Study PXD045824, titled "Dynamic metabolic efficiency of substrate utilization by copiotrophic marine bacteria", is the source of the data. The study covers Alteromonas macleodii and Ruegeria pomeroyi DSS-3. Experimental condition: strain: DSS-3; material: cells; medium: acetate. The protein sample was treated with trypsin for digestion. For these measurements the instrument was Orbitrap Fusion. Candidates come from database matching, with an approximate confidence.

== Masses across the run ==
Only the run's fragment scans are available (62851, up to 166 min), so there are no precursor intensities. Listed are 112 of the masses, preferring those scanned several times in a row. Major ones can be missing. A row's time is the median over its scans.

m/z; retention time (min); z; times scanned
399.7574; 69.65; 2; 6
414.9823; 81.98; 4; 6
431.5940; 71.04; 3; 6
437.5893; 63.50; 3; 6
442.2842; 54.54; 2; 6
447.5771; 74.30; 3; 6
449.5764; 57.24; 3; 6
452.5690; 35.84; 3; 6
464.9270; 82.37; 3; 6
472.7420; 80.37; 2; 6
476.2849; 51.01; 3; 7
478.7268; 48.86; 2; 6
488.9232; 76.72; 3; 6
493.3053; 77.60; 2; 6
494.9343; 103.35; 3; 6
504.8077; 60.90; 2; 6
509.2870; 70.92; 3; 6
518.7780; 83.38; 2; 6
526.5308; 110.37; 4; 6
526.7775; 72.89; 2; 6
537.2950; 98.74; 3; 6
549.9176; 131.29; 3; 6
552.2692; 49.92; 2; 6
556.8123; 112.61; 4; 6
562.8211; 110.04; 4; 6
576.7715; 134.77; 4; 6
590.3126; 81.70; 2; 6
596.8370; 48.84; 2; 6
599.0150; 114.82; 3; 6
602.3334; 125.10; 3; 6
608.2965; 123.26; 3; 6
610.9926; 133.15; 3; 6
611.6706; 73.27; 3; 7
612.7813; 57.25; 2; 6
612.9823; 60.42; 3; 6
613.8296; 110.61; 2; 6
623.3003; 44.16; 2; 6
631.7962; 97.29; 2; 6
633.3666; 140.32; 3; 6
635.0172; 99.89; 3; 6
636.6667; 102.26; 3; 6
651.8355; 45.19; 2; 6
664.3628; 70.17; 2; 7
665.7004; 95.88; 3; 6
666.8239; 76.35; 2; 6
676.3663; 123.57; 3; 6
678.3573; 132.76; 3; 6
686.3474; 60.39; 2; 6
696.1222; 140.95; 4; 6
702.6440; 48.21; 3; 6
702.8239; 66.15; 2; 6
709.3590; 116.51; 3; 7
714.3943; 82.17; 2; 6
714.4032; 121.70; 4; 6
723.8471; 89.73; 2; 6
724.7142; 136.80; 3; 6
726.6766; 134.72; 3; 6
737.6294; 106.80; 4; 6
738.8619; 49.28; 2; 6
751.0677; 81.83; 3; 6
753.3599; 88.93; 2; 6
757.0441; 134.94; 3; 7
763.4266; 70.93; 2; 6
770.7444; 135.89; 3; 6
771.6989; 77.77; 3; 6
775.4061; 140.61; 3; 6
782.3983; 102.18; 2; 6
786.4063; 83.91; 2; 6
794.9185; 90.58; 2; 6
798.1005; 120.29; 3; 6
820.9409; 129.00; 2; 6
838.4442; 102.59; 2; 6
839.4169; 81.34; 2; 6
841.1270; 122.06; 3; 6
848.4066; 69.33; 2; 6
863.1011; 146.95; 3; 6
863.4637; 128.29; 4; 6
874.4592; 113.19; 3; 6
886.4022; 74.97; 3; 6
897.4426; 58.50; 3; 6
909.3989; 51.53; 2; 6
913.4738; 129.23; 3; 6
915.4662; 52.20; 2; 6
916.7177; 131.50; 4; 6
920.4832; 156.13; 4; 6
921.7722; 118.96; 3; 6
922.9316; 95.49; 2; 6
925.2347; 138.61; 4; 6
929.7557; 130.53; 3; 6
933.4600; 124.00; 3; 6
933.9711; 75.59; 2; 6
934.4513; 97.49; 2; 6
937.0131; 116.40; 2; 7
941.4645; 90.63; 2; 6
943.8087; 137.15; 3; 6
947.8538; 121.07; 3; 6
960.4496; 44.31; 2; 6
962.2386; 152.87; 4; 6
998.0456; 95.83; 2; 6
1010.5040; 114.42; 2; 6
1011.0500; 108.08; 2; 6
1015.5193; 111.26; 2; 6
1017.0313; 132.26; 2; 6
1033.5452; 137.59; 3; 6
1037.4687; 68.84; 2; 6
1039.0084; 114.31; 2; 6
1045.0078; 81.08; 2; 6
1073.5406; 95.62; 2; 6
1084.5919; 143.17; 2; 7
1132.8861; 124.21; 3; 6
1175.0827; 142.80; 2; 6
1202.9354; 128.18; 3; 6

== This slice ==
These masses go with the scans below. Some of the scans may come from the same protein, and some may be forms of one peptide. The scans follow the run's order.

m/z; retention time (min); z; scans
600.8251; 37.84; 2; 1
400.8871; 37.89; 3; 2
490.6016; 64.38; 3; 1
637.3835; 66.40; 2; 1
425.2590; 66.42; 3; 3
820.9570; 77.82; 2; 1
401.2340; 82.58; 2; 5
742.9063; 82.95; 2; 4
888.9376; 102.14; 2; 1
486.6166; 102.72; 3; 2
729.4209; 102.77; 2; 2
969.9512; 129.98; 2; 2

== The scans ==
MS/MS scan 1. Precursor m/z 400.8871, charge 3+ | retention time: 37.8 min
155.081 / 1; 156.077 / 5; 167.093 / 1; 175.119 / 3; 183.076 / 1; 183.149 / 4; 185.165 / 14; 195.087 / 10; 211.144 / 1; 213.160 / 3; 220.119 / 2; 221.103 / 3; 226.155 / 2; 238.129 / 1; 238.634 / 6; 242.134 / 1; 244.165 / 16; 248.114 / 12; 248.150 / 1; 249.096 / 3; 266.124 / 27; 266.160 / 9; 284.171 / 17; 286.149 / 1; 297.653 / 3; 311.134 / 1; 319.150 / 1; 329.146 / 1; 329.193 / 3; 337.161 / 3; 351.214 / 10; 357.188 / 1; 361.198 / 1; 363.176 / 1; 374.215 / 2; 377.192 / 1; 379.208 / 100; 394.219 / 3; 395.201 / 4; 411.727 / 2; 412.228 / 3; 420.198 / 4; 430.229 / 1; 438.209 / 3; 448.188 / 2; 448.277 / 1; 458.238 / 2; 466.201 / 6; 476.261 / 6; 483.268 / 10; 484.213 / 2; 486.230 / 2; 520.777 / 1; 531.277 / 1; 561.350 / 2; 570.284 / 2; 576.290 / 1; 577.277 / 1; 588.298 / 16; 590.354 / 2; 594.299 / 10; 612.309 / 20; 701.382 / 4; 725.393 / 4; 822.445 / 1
Rank 1: HGALPIEAQHK
Probability: 0.99
Interpreted peaks:
- a2, 167.093
- LP-CO internal, 183.149
- b2, 195.087
- LP internal, 211.144
- a3, 238.129
- b5²⁺, 238.634
- y4²⁺, 242.134
- b3-H2O, 248.114
- b3, 266.124
- y2-H2O, 266.160
- y2, 284.171
- y5-H2O²⁺, 297.653
- EAQ-H2O internal, 311.134
- EAQ internal, 329.146
- AQH internal, 337.161
- a4, 351.214
- b4-H2O, 361.198
- b4, 379.208
- y3-H2O, 394.219
- y3-NH3, 395.201
- y7²⁺, 411.727
- y3, 412.228
- EAQH internal, 466.201
- b5, 476.261
- y4, 483.268
- y5-H2O, 594.299
- y5, 612.309
- y6, 725.393
- y7, 822.445
Probable co-eluting peptide: VLGTGEPK [z=2] - b2 213.160, y2 244.165, y4 430.229, y5 531.277, y6 588.298, y7 701.382

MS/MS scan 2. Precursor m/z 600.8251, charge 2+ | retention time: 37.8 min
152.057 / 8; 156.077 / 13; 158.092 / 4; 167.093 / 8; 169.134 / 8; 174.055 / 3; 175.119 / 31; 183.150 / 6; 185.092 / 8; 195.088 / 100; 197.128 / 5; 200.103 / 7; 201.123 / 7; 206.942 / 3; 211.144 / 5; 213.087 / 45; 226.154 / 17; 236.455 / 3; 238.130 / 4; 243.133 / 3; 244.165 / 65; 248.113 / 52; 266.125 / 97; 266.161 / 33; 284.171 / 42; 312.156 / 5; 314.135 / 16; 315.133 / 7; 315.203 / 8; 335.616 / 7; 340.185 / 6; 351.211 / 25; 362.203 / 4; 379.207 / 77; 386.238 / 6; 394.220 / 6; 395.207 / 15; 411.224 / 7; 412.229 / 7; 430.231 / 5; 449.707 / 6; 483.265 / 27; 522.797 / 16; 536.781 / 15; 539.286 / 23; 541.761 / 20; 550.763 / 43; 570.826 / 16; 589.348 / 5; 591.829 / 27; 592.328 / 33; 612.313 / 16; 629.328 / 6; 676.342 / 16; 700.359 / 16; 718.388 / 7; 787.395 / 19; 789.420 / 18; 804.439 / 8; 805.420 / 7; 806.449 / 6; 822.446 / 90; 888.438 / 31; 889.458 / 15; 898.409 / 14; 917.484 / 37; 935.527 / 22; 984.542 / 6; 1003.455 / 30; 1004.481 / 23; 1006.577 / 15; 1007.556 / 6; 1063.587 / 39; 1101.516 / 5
The same neutral mass as scan 1, at another charge and at about the same time. The peaks in common include that scan's b2, b3, b4, y2, y3, y4, y5 and y7.
Rank 1: HGALPIEAQHK
Probability: 0.99
Interpreted peaks:
- a2, 167.093
- LP-CO internal, 183.150
- b2, 195.088
- AQ internal, 200.103
- LP internal, 211.144
- a3, 238.130
- IE internal, 243.133
- b3-H2O, 248.113
- b3, 266.125
- y2-H2O, 266.161
- y2, 284.171
- PIE internal, 340.185
- a4, 351.211
- b4, 379.207
- y3-H2O, 394.220
- y3-NH3, 395.207
- PIEA internal, 411.224
- y3, 412.229
- y4, 483.265
- PIEAQ internal, 539.286
- b6, 589.348
- p-H2O²⁺, 591.829
- p-H2O²⁺+i, 592.328
- y5, 612.313
- PIEAQH internal, 676.342
- b7, 718.388
- b8, 789.420
- y7-H2O, 804.439
- y7-NH3, 805.420
- y7, 822.446
- b9, 917.484
- y8, 935.527
- y9, 1006.577
- y10, 1063.587
Probable co-eluting peptide: VPDTSAQDAAPK [z=2] - b2 197.128, y2 244.165, b3 312.156, y3 315.203, y4 386.238, y6 629.328, y7 700.359, y8 787.395, y9 888.438

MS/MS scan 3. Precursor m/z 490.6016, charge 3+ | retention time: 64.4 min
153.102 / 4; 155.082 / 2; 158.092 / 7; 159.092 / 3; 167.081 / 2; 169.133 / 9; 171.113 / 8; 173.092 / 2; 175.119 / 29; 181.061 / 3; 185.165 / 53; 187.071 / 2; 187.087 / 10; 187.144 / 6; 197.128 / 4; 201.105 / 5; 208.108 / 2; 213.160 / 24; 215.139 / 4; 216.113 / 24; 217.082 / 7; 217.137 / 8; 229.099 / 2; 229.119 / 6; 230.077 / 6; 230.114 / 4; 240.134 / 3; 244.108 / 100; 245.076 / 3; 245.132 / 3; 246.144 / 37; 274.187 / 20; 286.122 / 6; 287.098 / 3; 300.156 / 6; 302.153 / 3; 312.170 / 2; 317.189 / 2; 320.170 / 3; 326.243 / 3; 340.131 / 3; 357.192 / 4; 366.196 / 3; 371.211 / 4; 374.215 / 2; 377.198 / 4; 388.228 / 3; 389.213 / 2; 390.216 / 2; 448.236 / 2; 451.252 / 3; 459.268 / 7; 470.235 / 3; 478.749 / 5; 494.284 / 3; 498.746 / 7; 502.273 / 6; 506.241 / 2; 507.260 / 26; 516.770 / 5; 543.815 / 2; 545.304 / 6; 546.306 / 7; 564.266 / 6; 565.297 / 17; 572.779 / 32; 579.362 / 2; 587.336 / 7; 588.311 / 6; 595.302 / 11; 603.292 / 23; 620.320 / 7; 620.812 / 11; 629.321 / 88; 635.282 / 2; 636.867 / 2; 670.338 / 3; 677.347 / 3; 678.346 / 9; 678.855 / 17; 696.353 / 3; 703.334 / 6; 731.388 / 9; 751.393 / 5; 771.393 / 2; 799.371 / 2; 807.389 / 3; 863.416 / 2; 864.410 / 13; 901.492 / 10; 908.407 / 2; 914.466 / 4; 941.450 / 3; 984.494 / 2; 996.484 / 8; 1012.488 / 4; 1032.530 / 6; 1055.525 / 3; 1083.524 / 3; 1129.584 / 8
Rank 1: LVLMGPRDEAAAAR
Probability: 0.99
Interpreted peaks:
- y1-NH3, 158.092
- y1, 175.119
- a2, 185.165
- b2, 213.160
- MGP internal, 286.122
- LMG internal, 302.153
- b3, 326.243
- y4, 388.228
- y5, 459.268
- y9-NH3²⁺, 470.235
- y9²⁺, 478.749
- y10-NH3²⁺, 498.746
- y10²⁺, 507.260
- y11-NH3²⁺, 564.266
- y11²⁺, 572.779
- y6, 588.311
- y12-H2O²⁺, 620.320
- y12-NH3²⁺, 620.812
- y12²⁺, 629.321
- y13-NH3²⁺, 670.338
- y13²⁺, 678.855
- y7, 703.334
- y10-NH3, 996.484
Probable co-eluting peptide: ITQPMGIKPEAMR [z=3] - b2 215.139, y3 377.198, y4 506.241, y5 603.292, y6 731.388, y8 901.492, y9 1032.530, y10 1129.584

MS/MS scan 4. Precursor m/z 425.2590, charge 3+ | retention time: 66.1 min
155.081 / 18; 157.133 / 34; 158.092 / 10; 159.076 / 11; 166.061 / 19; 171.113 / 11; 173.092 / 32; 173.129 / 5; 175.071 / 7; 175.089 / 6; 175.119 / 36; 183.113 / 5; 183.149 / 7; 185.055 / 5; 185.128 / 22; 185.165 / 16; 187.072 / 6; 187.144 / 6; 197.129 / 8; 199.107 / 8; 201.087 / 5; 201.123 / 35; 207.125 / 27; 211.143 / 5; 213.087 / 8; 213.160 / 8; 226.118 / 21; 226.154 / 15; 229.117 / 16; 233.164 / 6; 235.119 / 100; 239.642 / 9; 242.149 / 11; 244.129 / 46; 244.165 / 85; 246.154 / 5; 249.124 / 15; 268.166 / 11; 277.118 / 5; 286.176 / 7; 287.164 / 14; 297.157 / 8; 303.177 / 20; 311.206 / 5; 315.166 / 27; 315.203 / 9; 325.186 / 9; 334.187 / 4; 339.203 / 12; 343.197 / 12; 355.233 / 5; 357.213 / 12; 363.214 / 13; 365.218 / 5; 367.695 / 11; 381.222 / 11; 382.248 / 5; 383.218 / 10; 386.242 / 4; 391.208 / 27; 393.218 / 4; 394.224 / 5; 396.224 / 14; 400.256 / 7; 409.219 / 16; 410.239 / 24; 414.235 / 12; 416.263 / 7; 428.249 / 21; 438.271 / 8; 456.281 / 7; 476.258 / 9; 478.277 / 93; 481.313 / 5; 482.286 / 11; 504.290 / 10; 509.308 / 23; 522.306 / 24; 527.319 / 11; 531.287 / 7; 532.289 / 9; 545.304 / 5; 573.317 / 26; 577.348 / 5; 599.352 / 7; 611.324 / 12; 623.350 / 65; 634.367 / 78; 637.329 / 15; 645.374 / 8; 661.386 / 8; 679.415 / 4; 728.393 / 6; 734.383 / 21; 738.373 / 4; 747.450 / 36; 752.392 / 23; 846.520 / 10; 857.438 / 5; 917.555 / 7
Rank 1: LATAAVIGVPHPK
Probability: 0.99
Interpreted peaks:
- a2, 157.133
- b2, 185.128
- ATA-H2O internal, 226.118
- y2-H2O, 226.154
- y4²⁺, 239.642
- AAV internal, 242.149
- ATA internal, 244.129
- y2, 244.165
- b3-H2O, 268.166
- b3, 286.176
- ATAA internal, 315.166
- VPH internal, 334.187
- b4-H2O, 339.203
- TAAV internal, 343.197
- AAVI internal, 355.233
- b4, 357.213
- y3-H2O, 363.214
- y3, 381.222
- GVPH internal, 391.208
- a5, 400.256
- b5-H2O, 410.239
- b5, 428.249
- y4, 478.277
- b6-H2O, 509.308
- b6, 527.319
- y5, 577.348
- y6, 634.367
- b8-H2O, 679.415
- y7, 747.450
- y8, 846.520
- y9, 917.555

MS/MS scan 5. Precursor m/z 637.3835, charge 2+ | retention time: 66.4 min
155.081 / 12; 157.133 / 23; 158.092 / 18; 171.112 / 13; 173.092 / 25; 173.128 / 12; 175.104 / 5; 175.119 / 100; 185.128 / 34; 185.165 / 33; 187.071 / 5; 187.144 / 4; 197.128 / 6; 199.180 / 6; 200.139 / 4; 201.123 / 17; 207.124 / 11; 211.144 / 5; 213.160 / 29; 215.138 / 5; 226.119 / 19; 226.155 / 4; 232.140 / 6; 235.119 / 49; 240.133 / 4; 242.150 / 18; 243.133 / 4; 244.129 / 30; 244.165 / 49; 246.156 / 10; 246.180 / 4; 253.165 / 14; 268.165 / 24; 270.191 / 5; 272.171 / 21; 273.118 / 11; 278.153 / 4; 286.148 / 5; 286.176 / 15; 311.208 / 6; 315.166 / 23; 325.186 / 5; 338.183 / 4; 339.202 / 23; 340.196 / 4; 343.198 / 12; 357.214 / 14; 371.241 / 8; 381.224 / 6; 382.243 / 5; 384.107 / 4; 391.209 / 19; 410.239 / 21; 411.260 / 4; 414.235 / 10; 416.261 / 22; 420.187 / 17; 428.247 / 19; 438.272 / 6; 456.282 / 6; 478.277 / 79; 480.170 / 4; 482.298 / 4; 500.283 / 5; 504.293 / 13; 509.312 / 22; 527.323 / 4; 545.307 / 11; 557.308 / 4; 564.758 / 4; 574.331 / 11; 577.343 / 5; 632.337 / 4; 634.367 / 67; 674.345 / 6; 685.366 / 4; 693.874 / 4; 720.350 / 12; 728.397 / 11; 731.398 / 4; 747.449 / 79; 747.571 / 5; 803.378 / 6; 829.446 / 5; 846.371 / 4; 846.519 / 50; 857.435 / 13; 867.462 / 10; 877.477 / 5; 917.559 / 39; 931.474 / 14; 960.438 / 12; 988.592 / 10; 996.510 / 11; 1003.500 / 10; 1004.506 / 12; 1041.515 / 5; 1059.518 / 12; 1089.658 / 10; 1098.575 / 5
Same neutral mass as scan 4, in a different charge state and at about the same time. Shared peaks include that scan's y2, y3, y4, y5, y6, y7, y8 and y9.
Rank 1: LATAAVIGVPHPK
Probability: 0.99
Interpreted peaks:
- a2, 157.133
- b2, 185.128
- ATA-H2O internal, 226.119
- y2-H2O, 226.155
- AAV internal, 242.150
- ATA internal, 244.129
- y2, 244.165
- b3-H2O, 268.165
- b3, 286.176
- ATAA internal, 315.166
- b4-H2O, 339.202
- TAAV internal, 343.198
- b4, 357.214
- y3, 381.224
- GVPH internal, 391.209
- b5-H2O, 410.239
- b5, 428.247
- y4, 478.277
- b6-H2O, 509.312
- b6, 527.323
- y5, 577.343
- y6, 634.367
- y7, 747.449
- y8, 846.519
- y9, 917.559
- y10, 988.592

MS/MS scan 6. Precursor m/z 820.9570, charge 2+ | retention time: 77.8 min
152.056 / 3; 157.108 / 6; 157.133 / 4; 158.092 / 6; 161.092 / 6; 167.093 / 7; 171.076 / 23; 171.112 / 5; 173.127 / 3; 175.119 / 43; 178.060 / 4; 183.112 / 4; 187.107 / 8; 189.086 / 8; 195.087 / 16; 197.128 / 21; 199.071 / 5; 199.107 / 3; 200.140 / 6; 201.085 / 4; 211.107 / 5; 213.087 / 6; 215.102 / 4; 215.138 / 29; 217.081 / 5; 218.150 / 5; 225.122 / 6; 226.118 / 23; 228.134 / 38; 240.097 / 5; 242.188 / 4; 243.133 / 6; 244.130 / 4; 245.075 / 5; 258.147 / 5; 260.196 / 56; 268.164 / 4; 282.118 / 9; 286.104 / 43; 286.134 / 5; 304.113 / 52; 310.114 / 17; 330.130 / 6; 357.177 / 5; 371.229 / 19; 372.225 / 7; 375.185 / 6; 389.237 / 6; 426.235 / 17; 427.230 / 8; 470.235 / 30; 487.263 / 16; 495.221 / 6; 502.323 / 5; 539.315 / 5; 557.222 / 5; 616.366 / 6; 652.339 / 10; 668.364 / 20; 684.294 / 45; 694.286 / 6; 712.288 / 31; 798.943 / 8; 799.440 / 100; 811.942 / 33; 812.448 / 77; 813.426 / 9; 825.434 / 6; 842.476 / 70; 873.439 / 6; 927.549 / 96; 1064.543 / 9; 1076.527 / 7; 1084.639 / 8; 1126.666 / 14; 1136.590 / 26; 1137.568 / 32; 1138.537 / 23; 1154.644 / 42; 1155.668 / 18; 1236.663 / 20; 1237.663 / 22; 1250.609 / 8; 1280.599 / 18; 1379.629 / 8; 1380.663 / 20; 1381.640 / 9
Rank 1: RLGSVLTDAGLAPQSR
Probability: 0.60
Interpreted peaks:
- y1-H2O, 157.108
- y1-NH3, 158.092
- y1, 175.119
- GSV-H2O internal, 226.118
- GSV internal, 244.130
- LGS internal, 258.147
- DAGL internal, 357.177
- y4-NH3, 470.235
- y4, 487.263
- y8, 799.440
- p-H2O²⁺, 811.942
- p-NH3²⁺, 812.448
- b8-NH3, 825.434
- b8, 842.476
- b12, 1154.644

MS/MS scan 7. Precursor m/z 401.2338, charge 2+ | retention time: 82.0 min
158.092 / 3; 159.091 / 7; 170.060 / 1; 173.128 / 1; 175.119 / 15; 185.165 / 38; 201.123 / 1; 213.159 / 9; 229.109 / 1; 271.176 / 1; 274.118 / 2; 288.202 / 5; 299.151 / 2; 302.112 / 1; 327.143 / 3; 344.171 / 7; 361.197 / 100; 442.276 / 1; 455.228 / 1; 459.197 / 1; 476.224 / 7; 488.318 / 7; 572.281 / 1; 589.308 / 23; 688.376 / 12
Rank 1: LVLM(ox)GPR
Probability: 0.90
Interpreted peaks:
- y1-NH3, 158.092
- y1, 175.119
- a2, 185.165
- b2, 213.159
- M(ox)GP internal, 302.112
- y4-NH3, 459.197
- y4, 476.224
- y5-NH3, 572.281
- y5, 589.308
- y6, 688.376

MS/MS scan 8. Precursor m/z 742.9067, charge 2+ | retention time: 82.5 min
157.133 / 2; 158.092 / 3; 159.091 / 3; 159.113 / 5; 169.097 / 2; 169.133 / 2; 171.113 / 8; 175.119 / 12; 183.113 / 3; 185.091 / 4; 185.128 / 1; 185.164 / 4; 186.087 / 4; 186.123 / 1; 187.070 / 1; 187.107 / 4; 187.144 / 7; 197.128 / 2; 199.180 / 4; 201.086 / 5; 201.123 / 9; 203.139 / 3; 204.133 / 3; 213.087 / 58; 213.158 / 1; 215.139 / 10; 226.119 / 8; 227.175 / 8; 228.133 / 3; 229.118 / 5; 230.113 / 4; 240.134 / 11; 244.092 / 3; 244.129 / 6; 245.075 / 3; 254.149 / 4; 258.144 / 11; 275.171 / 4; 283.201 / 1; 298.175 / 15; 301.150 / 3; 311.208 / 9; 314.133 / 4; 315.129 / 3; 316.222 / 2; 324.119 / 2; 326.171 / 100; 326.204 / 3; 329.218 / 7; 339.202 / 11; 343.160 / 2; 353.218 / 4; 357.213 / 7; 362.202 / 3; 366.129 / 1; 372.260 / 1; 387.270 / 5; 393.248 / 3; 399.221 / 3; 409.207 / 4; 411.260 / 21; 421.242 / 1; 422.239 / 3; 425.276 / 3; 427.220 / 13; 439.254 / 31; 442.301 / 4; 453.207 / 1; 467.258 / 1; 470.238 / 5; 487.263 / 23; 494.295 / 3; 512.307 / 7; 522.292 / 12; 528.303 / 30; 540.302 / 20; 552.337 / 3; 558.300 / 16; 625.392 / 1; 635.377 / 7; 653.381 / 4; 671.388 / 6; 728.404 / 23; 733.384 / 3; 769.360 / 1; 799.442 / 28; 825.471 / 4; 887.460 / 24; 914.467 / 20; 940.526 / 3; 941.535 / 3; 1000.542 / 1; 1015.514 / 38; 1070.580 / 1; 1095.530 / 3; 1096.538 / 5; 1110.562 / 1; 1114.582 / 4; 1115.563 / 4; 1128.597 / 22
Rank 1: LGSVLTDAGLAPQSR
Probability: 0.99
Interpreted peaks:
- y1-NH3, 158.092
- b2, 171.113
- y1, 175.119
- GSV-H2O internal, 226.119
- b3-H2O, 240.134
- DAG internal, 244.092
- GSV internal, 244.129
- b3, 258.144
- a4, 329.218
- b4-H2O, 339.202
- b4, 357.213
- y4-NH3, 470.238
- y4, 487.263
- y5, 558.300
- y6, 671.388
- y7, 728.404
- y8, 799.442
- y9, 914.467
- y10, 1015.514
- y11, 1128.597

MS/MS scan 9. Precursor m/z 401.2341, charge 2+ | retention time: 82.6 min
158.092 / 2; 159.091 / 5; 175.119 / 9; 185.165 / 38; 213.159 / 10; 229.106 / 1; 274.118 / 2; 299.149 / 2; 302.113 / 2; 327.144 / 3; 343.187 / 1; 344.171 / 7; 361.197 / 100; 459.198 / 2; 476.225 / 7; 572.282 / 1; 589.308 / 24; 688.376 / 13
Same precursor as scan 7. Shared peaks include that scan's b2, y1, y4, y5 and y6.
Rank 1: LVLM(ox)GPR
Probability: 0.98
Interpreted peaks:
- y1-NH3, 158.092
- y1, 175.119
- a2, 185.165
- b2, 213.159
- M(ox)GP internal, 302.113
- y4-NH3, 459.198
- y4, 476.225
- y5-NH3, 572.282
- y5, 589.308
- y6, 688.376

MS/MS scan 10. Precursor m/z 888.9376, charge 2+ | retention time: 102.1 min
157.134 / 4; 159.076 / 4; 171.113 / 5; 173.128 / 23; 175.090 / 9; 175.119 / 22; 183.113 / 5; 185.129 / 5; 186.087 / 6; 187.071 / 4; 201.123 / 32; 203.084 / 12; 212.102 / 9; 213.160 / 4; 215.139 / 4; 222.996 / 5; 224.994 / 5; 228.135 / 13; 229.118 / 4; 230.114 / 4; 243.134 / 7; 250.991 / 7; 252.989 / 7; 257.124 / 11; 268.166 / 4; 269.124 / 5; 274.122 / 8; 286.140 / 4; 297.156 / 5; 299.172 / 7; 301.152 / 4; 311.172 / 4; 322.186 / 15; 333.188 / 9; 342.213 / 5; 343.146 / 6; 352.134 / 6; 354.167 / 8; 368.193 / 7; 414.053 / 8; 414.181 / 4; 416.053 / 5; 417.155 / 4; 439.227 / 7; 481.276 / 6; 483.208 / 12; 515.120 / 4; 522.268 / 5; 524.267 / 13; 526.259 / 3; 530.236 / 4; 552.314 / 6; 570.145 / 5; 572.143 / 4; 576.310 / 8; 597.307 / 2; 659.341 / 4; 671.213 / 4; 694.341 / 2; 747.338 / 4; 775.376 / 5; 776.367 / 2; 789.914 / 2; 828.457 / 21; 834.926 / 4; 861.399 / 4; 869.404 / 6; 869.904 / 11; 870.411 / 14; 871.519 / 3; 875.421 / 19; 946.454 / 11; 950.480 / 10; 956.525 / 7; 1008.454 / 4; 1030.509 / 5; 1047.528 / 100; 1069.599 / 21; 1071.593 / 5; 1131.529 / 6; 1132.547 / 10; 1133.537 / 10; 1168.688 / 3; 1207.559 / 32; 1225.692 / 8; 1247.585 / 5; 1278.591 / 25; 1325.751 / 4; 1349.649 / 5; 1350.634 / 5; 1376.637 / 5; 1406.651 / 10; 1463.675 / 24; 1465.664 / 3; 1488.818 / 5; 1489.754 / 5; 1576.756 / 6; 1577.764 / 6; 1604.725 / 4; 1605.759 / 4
Rank 1: TVIGGAAC(cam)PPSMIAEFR
Probability: 0.99
Interpreted peaks:
- a2, 173.128
- y1, 175.119
- b2-H2O, 183.113
- GGA internal, 186.087
- b2, 201.123
- IGG internal, 228.135
- GGAA internal, 257.124
- IGGA internal, 299.172
- y2, 322.186
- b6-H2O, 481.276
- y4, 522.268
- y9²⁺, 524.267
- b7-H2O, 552.314
- PPSMIA internal, 597.307
- y8, 950.480
- y9-NH3, 1030.509
- y9, 1047.528
- y10, 1207.559
- y11, 1278.591
- y13, 1406.651
- y14, 1463.675
- y15, 1576.756
- y15+i, 1577.764
Probable co-eluting peptide: MAASAADVINLDLEDSVAPSDKDSAR [z=3] - b2 203.084, b3 274.122, y3 333.188, y5 576.310, y8 875.421, y9 946.454, y12 1247.585

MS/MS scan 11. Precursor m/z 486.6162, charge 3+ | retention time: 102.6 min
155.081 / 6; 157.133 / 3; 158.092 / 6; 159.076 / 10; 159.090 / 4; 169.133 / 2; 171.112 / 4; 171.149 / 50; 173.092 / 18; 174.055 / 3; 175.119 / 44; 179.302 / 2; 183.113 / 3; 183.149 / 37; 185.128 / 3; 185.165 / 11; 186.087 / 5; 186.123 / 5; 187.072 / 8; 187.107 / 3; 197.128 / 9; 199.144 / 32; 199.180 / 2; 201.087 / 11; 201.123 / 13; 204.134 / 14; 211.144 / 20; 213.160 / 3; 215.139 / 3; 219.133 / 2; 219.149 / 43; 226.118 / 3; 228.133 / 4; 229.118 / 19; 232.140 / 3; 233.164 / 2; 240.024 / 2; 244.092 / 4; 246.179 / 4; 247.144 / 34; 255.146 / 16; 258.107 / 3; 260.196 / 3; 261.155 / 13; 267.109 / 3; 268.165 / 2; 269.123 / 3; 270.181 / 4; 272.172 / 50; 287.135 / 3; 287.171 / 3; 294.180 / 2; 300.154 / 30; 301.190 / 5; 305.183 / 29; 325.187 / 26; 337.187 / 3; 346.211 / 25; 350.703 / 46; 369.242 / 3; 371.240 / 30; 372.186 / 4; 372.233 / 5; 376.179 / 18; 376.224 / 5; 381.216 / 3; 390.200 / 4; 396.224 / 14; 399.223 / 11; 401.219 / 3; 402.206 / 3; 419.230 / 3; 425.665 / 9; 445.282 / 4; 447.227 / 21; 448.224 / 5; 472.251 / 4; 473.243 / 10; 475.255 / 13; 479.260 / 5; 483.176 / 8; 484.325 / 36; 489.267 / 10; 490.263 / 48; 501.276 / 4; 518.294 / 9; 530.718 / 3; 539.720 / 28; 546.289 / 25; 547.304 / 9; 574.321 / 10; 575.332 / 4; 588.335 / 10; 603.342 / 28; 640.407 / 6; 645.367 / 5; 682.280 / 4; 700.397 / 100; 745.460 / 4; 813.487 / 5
Rank 1: VVFVEALPLNATGK
Probability: 0.99
Interpreted peaks:
- a2, 171.149
- y2-H2O, 186.123
- y2-NH3, 187.107
- b2, 199.144
- y2, 204.134
- NAT-H2O internal, 269.123
- NAT internal, 287.135
- y3-H2O, 287.171
- VEA internal, 300.154
- y3, 305.183
- PLN internal, 325.187
- b3, 346.211
- y7²⁺, 350.703
- y4, 376.224
- PLNA internal, 396.224
- b4, 445.282
- FVEA internal, 447.227
- y5-H2O, 472.251
- y5-NH3, 473.243
- VFVE internal, 475.255
- y5, 490.263
- b5, 574.321
- y6, 603.342
- b6, 645.367
- y7, 700.397
- y8, 813.487

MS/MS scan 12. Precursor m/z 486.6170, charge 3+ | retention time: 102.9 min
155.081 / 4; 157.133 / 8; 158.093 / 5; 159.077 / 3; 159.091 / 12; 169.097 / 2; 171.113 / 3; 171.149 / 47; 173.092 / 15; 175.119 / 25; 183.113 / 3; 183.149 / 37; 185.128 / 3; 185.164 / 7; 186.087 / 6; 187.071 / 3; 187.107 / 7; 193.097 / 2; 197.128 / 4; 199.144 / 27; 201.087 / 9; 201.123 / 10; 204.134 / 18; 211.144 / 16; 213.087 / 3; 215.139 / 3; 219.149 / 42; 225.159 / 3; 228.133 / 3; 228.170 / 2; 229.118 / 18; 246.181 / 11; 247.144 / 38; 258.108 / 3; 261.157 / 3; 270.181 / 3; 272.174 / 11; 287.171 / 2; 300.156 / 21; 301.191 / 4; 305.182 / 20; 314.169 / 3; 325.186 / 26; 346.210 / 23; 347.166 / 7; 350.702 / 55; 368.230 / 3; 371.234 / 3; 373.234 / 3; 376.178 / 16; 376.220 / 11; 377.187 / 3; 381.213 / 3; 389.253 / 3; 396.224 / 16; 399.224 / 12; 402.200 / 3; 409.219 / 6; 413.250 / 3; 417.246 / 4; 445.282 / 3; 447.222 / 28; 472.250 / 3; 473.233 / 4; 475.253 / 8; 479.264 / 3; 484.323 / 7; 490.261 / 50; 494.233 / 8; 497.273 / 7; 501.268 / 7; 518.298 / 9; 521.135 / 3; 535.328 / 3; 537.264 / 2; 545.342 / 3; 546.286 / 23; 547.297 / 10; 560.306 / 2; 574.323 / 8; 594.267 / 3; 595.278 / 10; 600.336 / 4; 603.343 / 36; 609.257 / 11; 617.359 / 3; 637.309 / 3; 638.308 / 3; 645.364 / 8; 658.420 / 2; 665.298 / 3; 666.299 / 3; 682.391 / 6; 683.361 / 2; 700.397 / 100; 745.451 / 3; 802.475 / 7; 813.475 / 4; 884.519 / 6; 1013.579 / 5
The same precursor as scan 11 and at about the same time. The peaks in common include that scan's y2, y3, y4, y5, y6, y7, y7²⁺ and y8.
Rank 1: VVFVEALPLNATGK
Probability: 0.99
Interpreted peaks:
- AT-H2O internal, 155.081
- AL-CO internal, 157.133
- NA-CO internal, 158.093
- TG internal, 159.077
- a2, 171.149
- AT internal, 173.092
- LP-CO internal, 183.149
- AL internal, 185.128
- NA internal, 186.087
- y2-NH3, 187.107
- b2, 199.144
- EA internal, 201.087
- VE-CO internal, 201.123
- y2, 204.134
- LP internal, 211.144
- VF-CO internal, 219.149
- LN internal, 228.133
- VE internal, 229.118
- VF internal, 247.144
- y3-H2O, 287.171
- VEA internal, 300.156
- y3, 305.182
- EAL internal, 314.169
- PLN internal, 325.186
- b3, 346.210
- y7²⁺, 350.702
- y4, 376.220
- PLNA internal, 396.224
- b4, 445.282
- FVEA internal, 447.222
- y5-H2O, 472.250
- y5-NH3, 473.233
- VFVE internal, 475.253
- y5, 490.261
- PLNAT internal, 497.273
- b5, 574.323
- y6, 603.343
- b6, 645.364
- y7-H2O, 682.391
- y7-NH3, 683.361
- y7, 700.397
- y8, 813.475
- y9, 884.519

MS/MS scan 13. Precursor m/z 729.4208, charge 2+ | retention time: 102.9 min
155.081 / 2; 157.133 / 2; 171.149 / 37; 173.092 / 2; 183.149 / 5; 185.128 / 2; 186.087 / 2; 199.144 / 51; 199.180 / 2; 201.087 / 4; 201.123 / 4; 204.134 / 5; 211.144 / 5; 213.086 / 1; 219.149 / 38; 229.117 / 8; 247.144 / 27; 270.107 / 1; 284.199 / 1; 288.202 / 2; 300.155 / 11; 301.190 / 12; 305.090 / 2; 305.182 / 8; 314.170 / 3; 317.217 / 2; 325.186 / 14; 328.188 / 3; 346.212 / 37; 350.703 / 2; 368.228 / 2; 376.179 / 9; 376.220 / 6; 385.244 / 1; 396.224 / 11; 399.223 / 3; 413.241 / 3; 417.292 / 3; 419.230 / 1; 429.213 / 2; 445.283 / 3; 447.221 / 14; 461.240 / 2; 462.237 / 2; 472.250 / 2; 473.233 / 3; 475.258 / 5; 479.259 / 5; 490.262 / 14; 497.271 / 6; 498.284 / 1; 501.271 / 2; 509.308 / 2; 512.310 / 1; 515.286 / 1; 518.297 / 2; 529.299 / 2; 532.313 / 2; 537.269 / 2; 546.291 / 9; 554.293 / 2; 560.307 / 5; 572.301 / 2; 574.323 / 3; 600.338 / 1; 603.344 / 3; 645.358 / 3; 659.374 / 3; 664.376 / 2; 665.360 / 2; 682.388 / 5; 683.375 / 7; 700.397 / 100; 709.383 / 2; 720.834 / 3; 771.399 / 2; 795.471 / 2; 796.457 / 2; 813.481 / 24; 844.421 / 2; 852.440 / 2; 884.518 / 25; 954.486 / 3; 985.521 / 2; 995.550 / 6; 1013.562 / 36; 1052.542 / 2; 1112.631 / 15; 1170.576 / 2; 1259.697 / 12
The same neutral mass as scan 11, in a different charge state and at about the same time. The peaks in common include that scan's y2, y3, y4, y5, y6, y7, y7²⁺ and y8.
Rank 1: VVFVEALPLNATGK
Probability: 0.99
Interpreted peaks:
- AT-H2O internal, 155.081
- AL-CO internal, 157.133
- a2, 171.149
- AT internal, 173.092
- LP-CO internal, 183.149
- AL internal, 185.128
- NA internal, 186.087
- b2, 199.144
- EA internal, 201.087
- VE-CO internal, 201.123
- y2, 204.134
- LP internal, 211.144
- VF-CO internal, 219.149
- VE internal, 229.117
- VF internal, 247.144
- VEA internal, 300.155
- y3, 305.182
- EAL internal, 314.170
- PLN internal, 325.186
- b3, 346.212
- y7²⁺, 350.703
- y4, 376.220
- PLNA internal, 396.224
- VEAL internal, 413.241
- b4, 445.283
- FVEA internal, 447.221
- y5-H2O, 472.250
- y5-NH3, 473.233
- VFVE internal, 475.258
- y5, 490.262
- PLNAT internal, 497.271
- PLNATG internal, 554.293
- b5, 574.323
- y6, 603.344
- b6, 645.358
- y7-H2O, 682.388
- y7-NH3, 683.375
- y7, 700.397
- y8-H2O, 795.471
- y8-NH3, 796.457
- y8, 813.481
- y9, 884.518
- y10-H2O, 995.550
- y10, 1013.562
- y11, 1112.631
- y12, 1259.697

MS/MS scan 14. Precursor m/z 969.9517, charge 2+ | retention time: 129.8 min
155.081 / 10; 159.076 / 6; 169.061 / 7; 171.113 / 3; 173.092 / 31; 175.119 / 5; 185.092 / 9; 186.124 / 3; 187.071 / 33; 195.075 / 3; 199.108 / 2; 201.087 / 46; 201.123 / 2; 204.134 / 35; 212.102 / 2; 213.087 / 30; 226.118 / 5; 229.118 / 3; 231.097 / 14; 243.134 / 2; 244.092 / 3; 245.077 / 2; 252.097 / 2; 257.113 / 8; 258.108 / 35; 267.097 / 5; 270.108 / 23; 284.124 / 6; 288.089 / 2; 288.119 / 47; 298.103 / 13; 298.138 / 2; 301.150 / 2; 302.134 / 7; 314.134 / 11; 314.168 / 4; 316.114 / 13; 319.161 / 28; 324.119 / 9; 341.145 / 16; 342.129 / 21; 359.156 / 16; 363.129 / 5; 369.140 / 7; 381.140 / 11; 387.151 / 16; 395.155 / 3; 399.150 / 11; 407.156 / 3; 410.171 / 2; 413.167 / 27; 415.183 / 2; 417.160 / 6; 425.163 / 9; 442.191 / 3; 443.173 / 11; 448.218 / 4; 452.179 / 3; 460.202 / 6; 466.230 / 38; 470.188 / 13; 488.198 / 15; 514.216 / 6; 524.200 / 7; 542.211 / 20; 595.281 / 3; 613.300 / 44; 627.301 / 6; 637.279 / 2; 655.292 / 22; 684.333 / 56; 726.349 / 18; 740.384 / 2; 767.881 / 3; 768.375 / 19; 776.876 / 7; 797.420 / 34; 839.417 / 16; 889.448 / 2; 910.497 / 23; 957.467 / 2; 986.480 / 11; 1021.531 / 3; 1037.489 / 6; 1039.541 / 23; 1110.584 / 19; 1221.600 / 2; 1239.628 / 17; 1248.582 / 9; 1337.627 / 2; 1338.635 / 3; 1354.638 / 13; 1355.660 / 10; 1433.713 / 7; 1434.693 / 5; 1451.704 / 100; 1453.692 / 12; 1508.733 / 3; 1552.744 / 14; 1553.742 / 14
Rank 1: AEGETPDEAELLAFFDGK
Probability: 0.99
Interpreted peaks:
- EG-CO internal, 159.076
- EG-H2O internal, 169.061
- TP-CO internal, 171.113
- a2, 173.092
- PD-CO internal, 185.092
- y2-H2O, 186.124
- EG internal, 187.071
- TP internal, 199.108
- b2, 201.087
- y2, 204.134
- PD internal, 213.087
- ET internal, 231.097
- EL internal, 243.134
- DE internal, 245.077
- b3, 258.108
- GET-H2O internal, 270.108
- GET internal, 288.119
- EGE-H2O internal, 298.103
- y3-H2O, 301.150
- y3-NH3, 302.134
- TPD internal, 314.134
- AEL internal, 314.168
- EGE internal, 316.114
- y3, 319.161
- PDE-H2O internal, 324.119
- PDE internal, 342.129
- a4, 359.156
- b4-H2O, 369.140
- b4, 387.151
- FFD internal, 410.171
- PDEA internal, 413.167
- EGET internal, 417.160
- y4-H2O, 448.218
- a5, 460.202
- y4, 466.230
- b5-H2O, 470.188
- b5, 488.198
- PDEAE internal, 542.211
- y5-H2O, 595.281
- y5, 613.300
- PDEAEL internal, 655.292
- y6, 684.333
- y13²⁺, 726.349
- y14-H2O²⁺, 767.881
- y14-NH3²⁺, 768.375
- y14²⁺, 776.876
- y7, 797.420
- y8, 910.497
- y9-H2O, 1021.531
- y9, 1039.541
- y10, 1110.584
- y11-H2O, 1221.600
- y11, 1239.628
- y12-NH3, 1337.627
- y12-NH3+i, 1338.635
- y12, 1354.638
- y13-NH3, 1434.693
- y13, 1451.704
- y14, 1552.744
- y14+i, 1553.742

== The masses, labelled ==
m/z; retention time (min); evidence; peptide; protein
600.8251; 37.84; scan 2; HGALPIEAQHK; dmdB
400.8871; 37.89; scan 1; HGALPIEAQHK; dmdB
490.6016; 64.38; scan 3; LVLMGPRDEAAAAR; dmdB
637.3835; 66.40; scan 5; LATAAVIGVPHPK; dmdB
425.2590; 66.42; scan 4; LATAAVIGVPHPK; dmdB
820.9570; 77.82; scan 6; RLGSVLTDAGLAPQSR (uncertain); dmdB, if the peptide is right
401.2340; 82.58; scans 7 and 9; LVLM(ox)GPR; dmdB
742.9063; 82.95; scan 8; LGSVLTDAGLAPQSR; dmdB
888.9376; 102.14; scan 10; TVIGGAAC(cam)PPSMIAEFR; dmdB
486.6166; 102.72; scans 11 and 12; VVFVEALPLNATGK; dmdB
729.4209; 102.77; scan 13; VVFVEALPLNATGK; dmdB
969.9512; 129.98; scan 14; AEGETPDEAELLAFFDGK; dmdB

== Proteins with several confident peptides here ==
- Scans 1, 2, 3, 4, 5, 7, 8, 9, 10, 11, 12, 13 and 14: 8 peptides of 3-methylmercaptopropionyl-CoA ligase (dmdB, Q5LRT0). These scans cover residues 52-66, 138-151, 299-315, 344-354, 459-471, 483-500 and 510-523 of its 539 residues. Scan 6 may belong here too.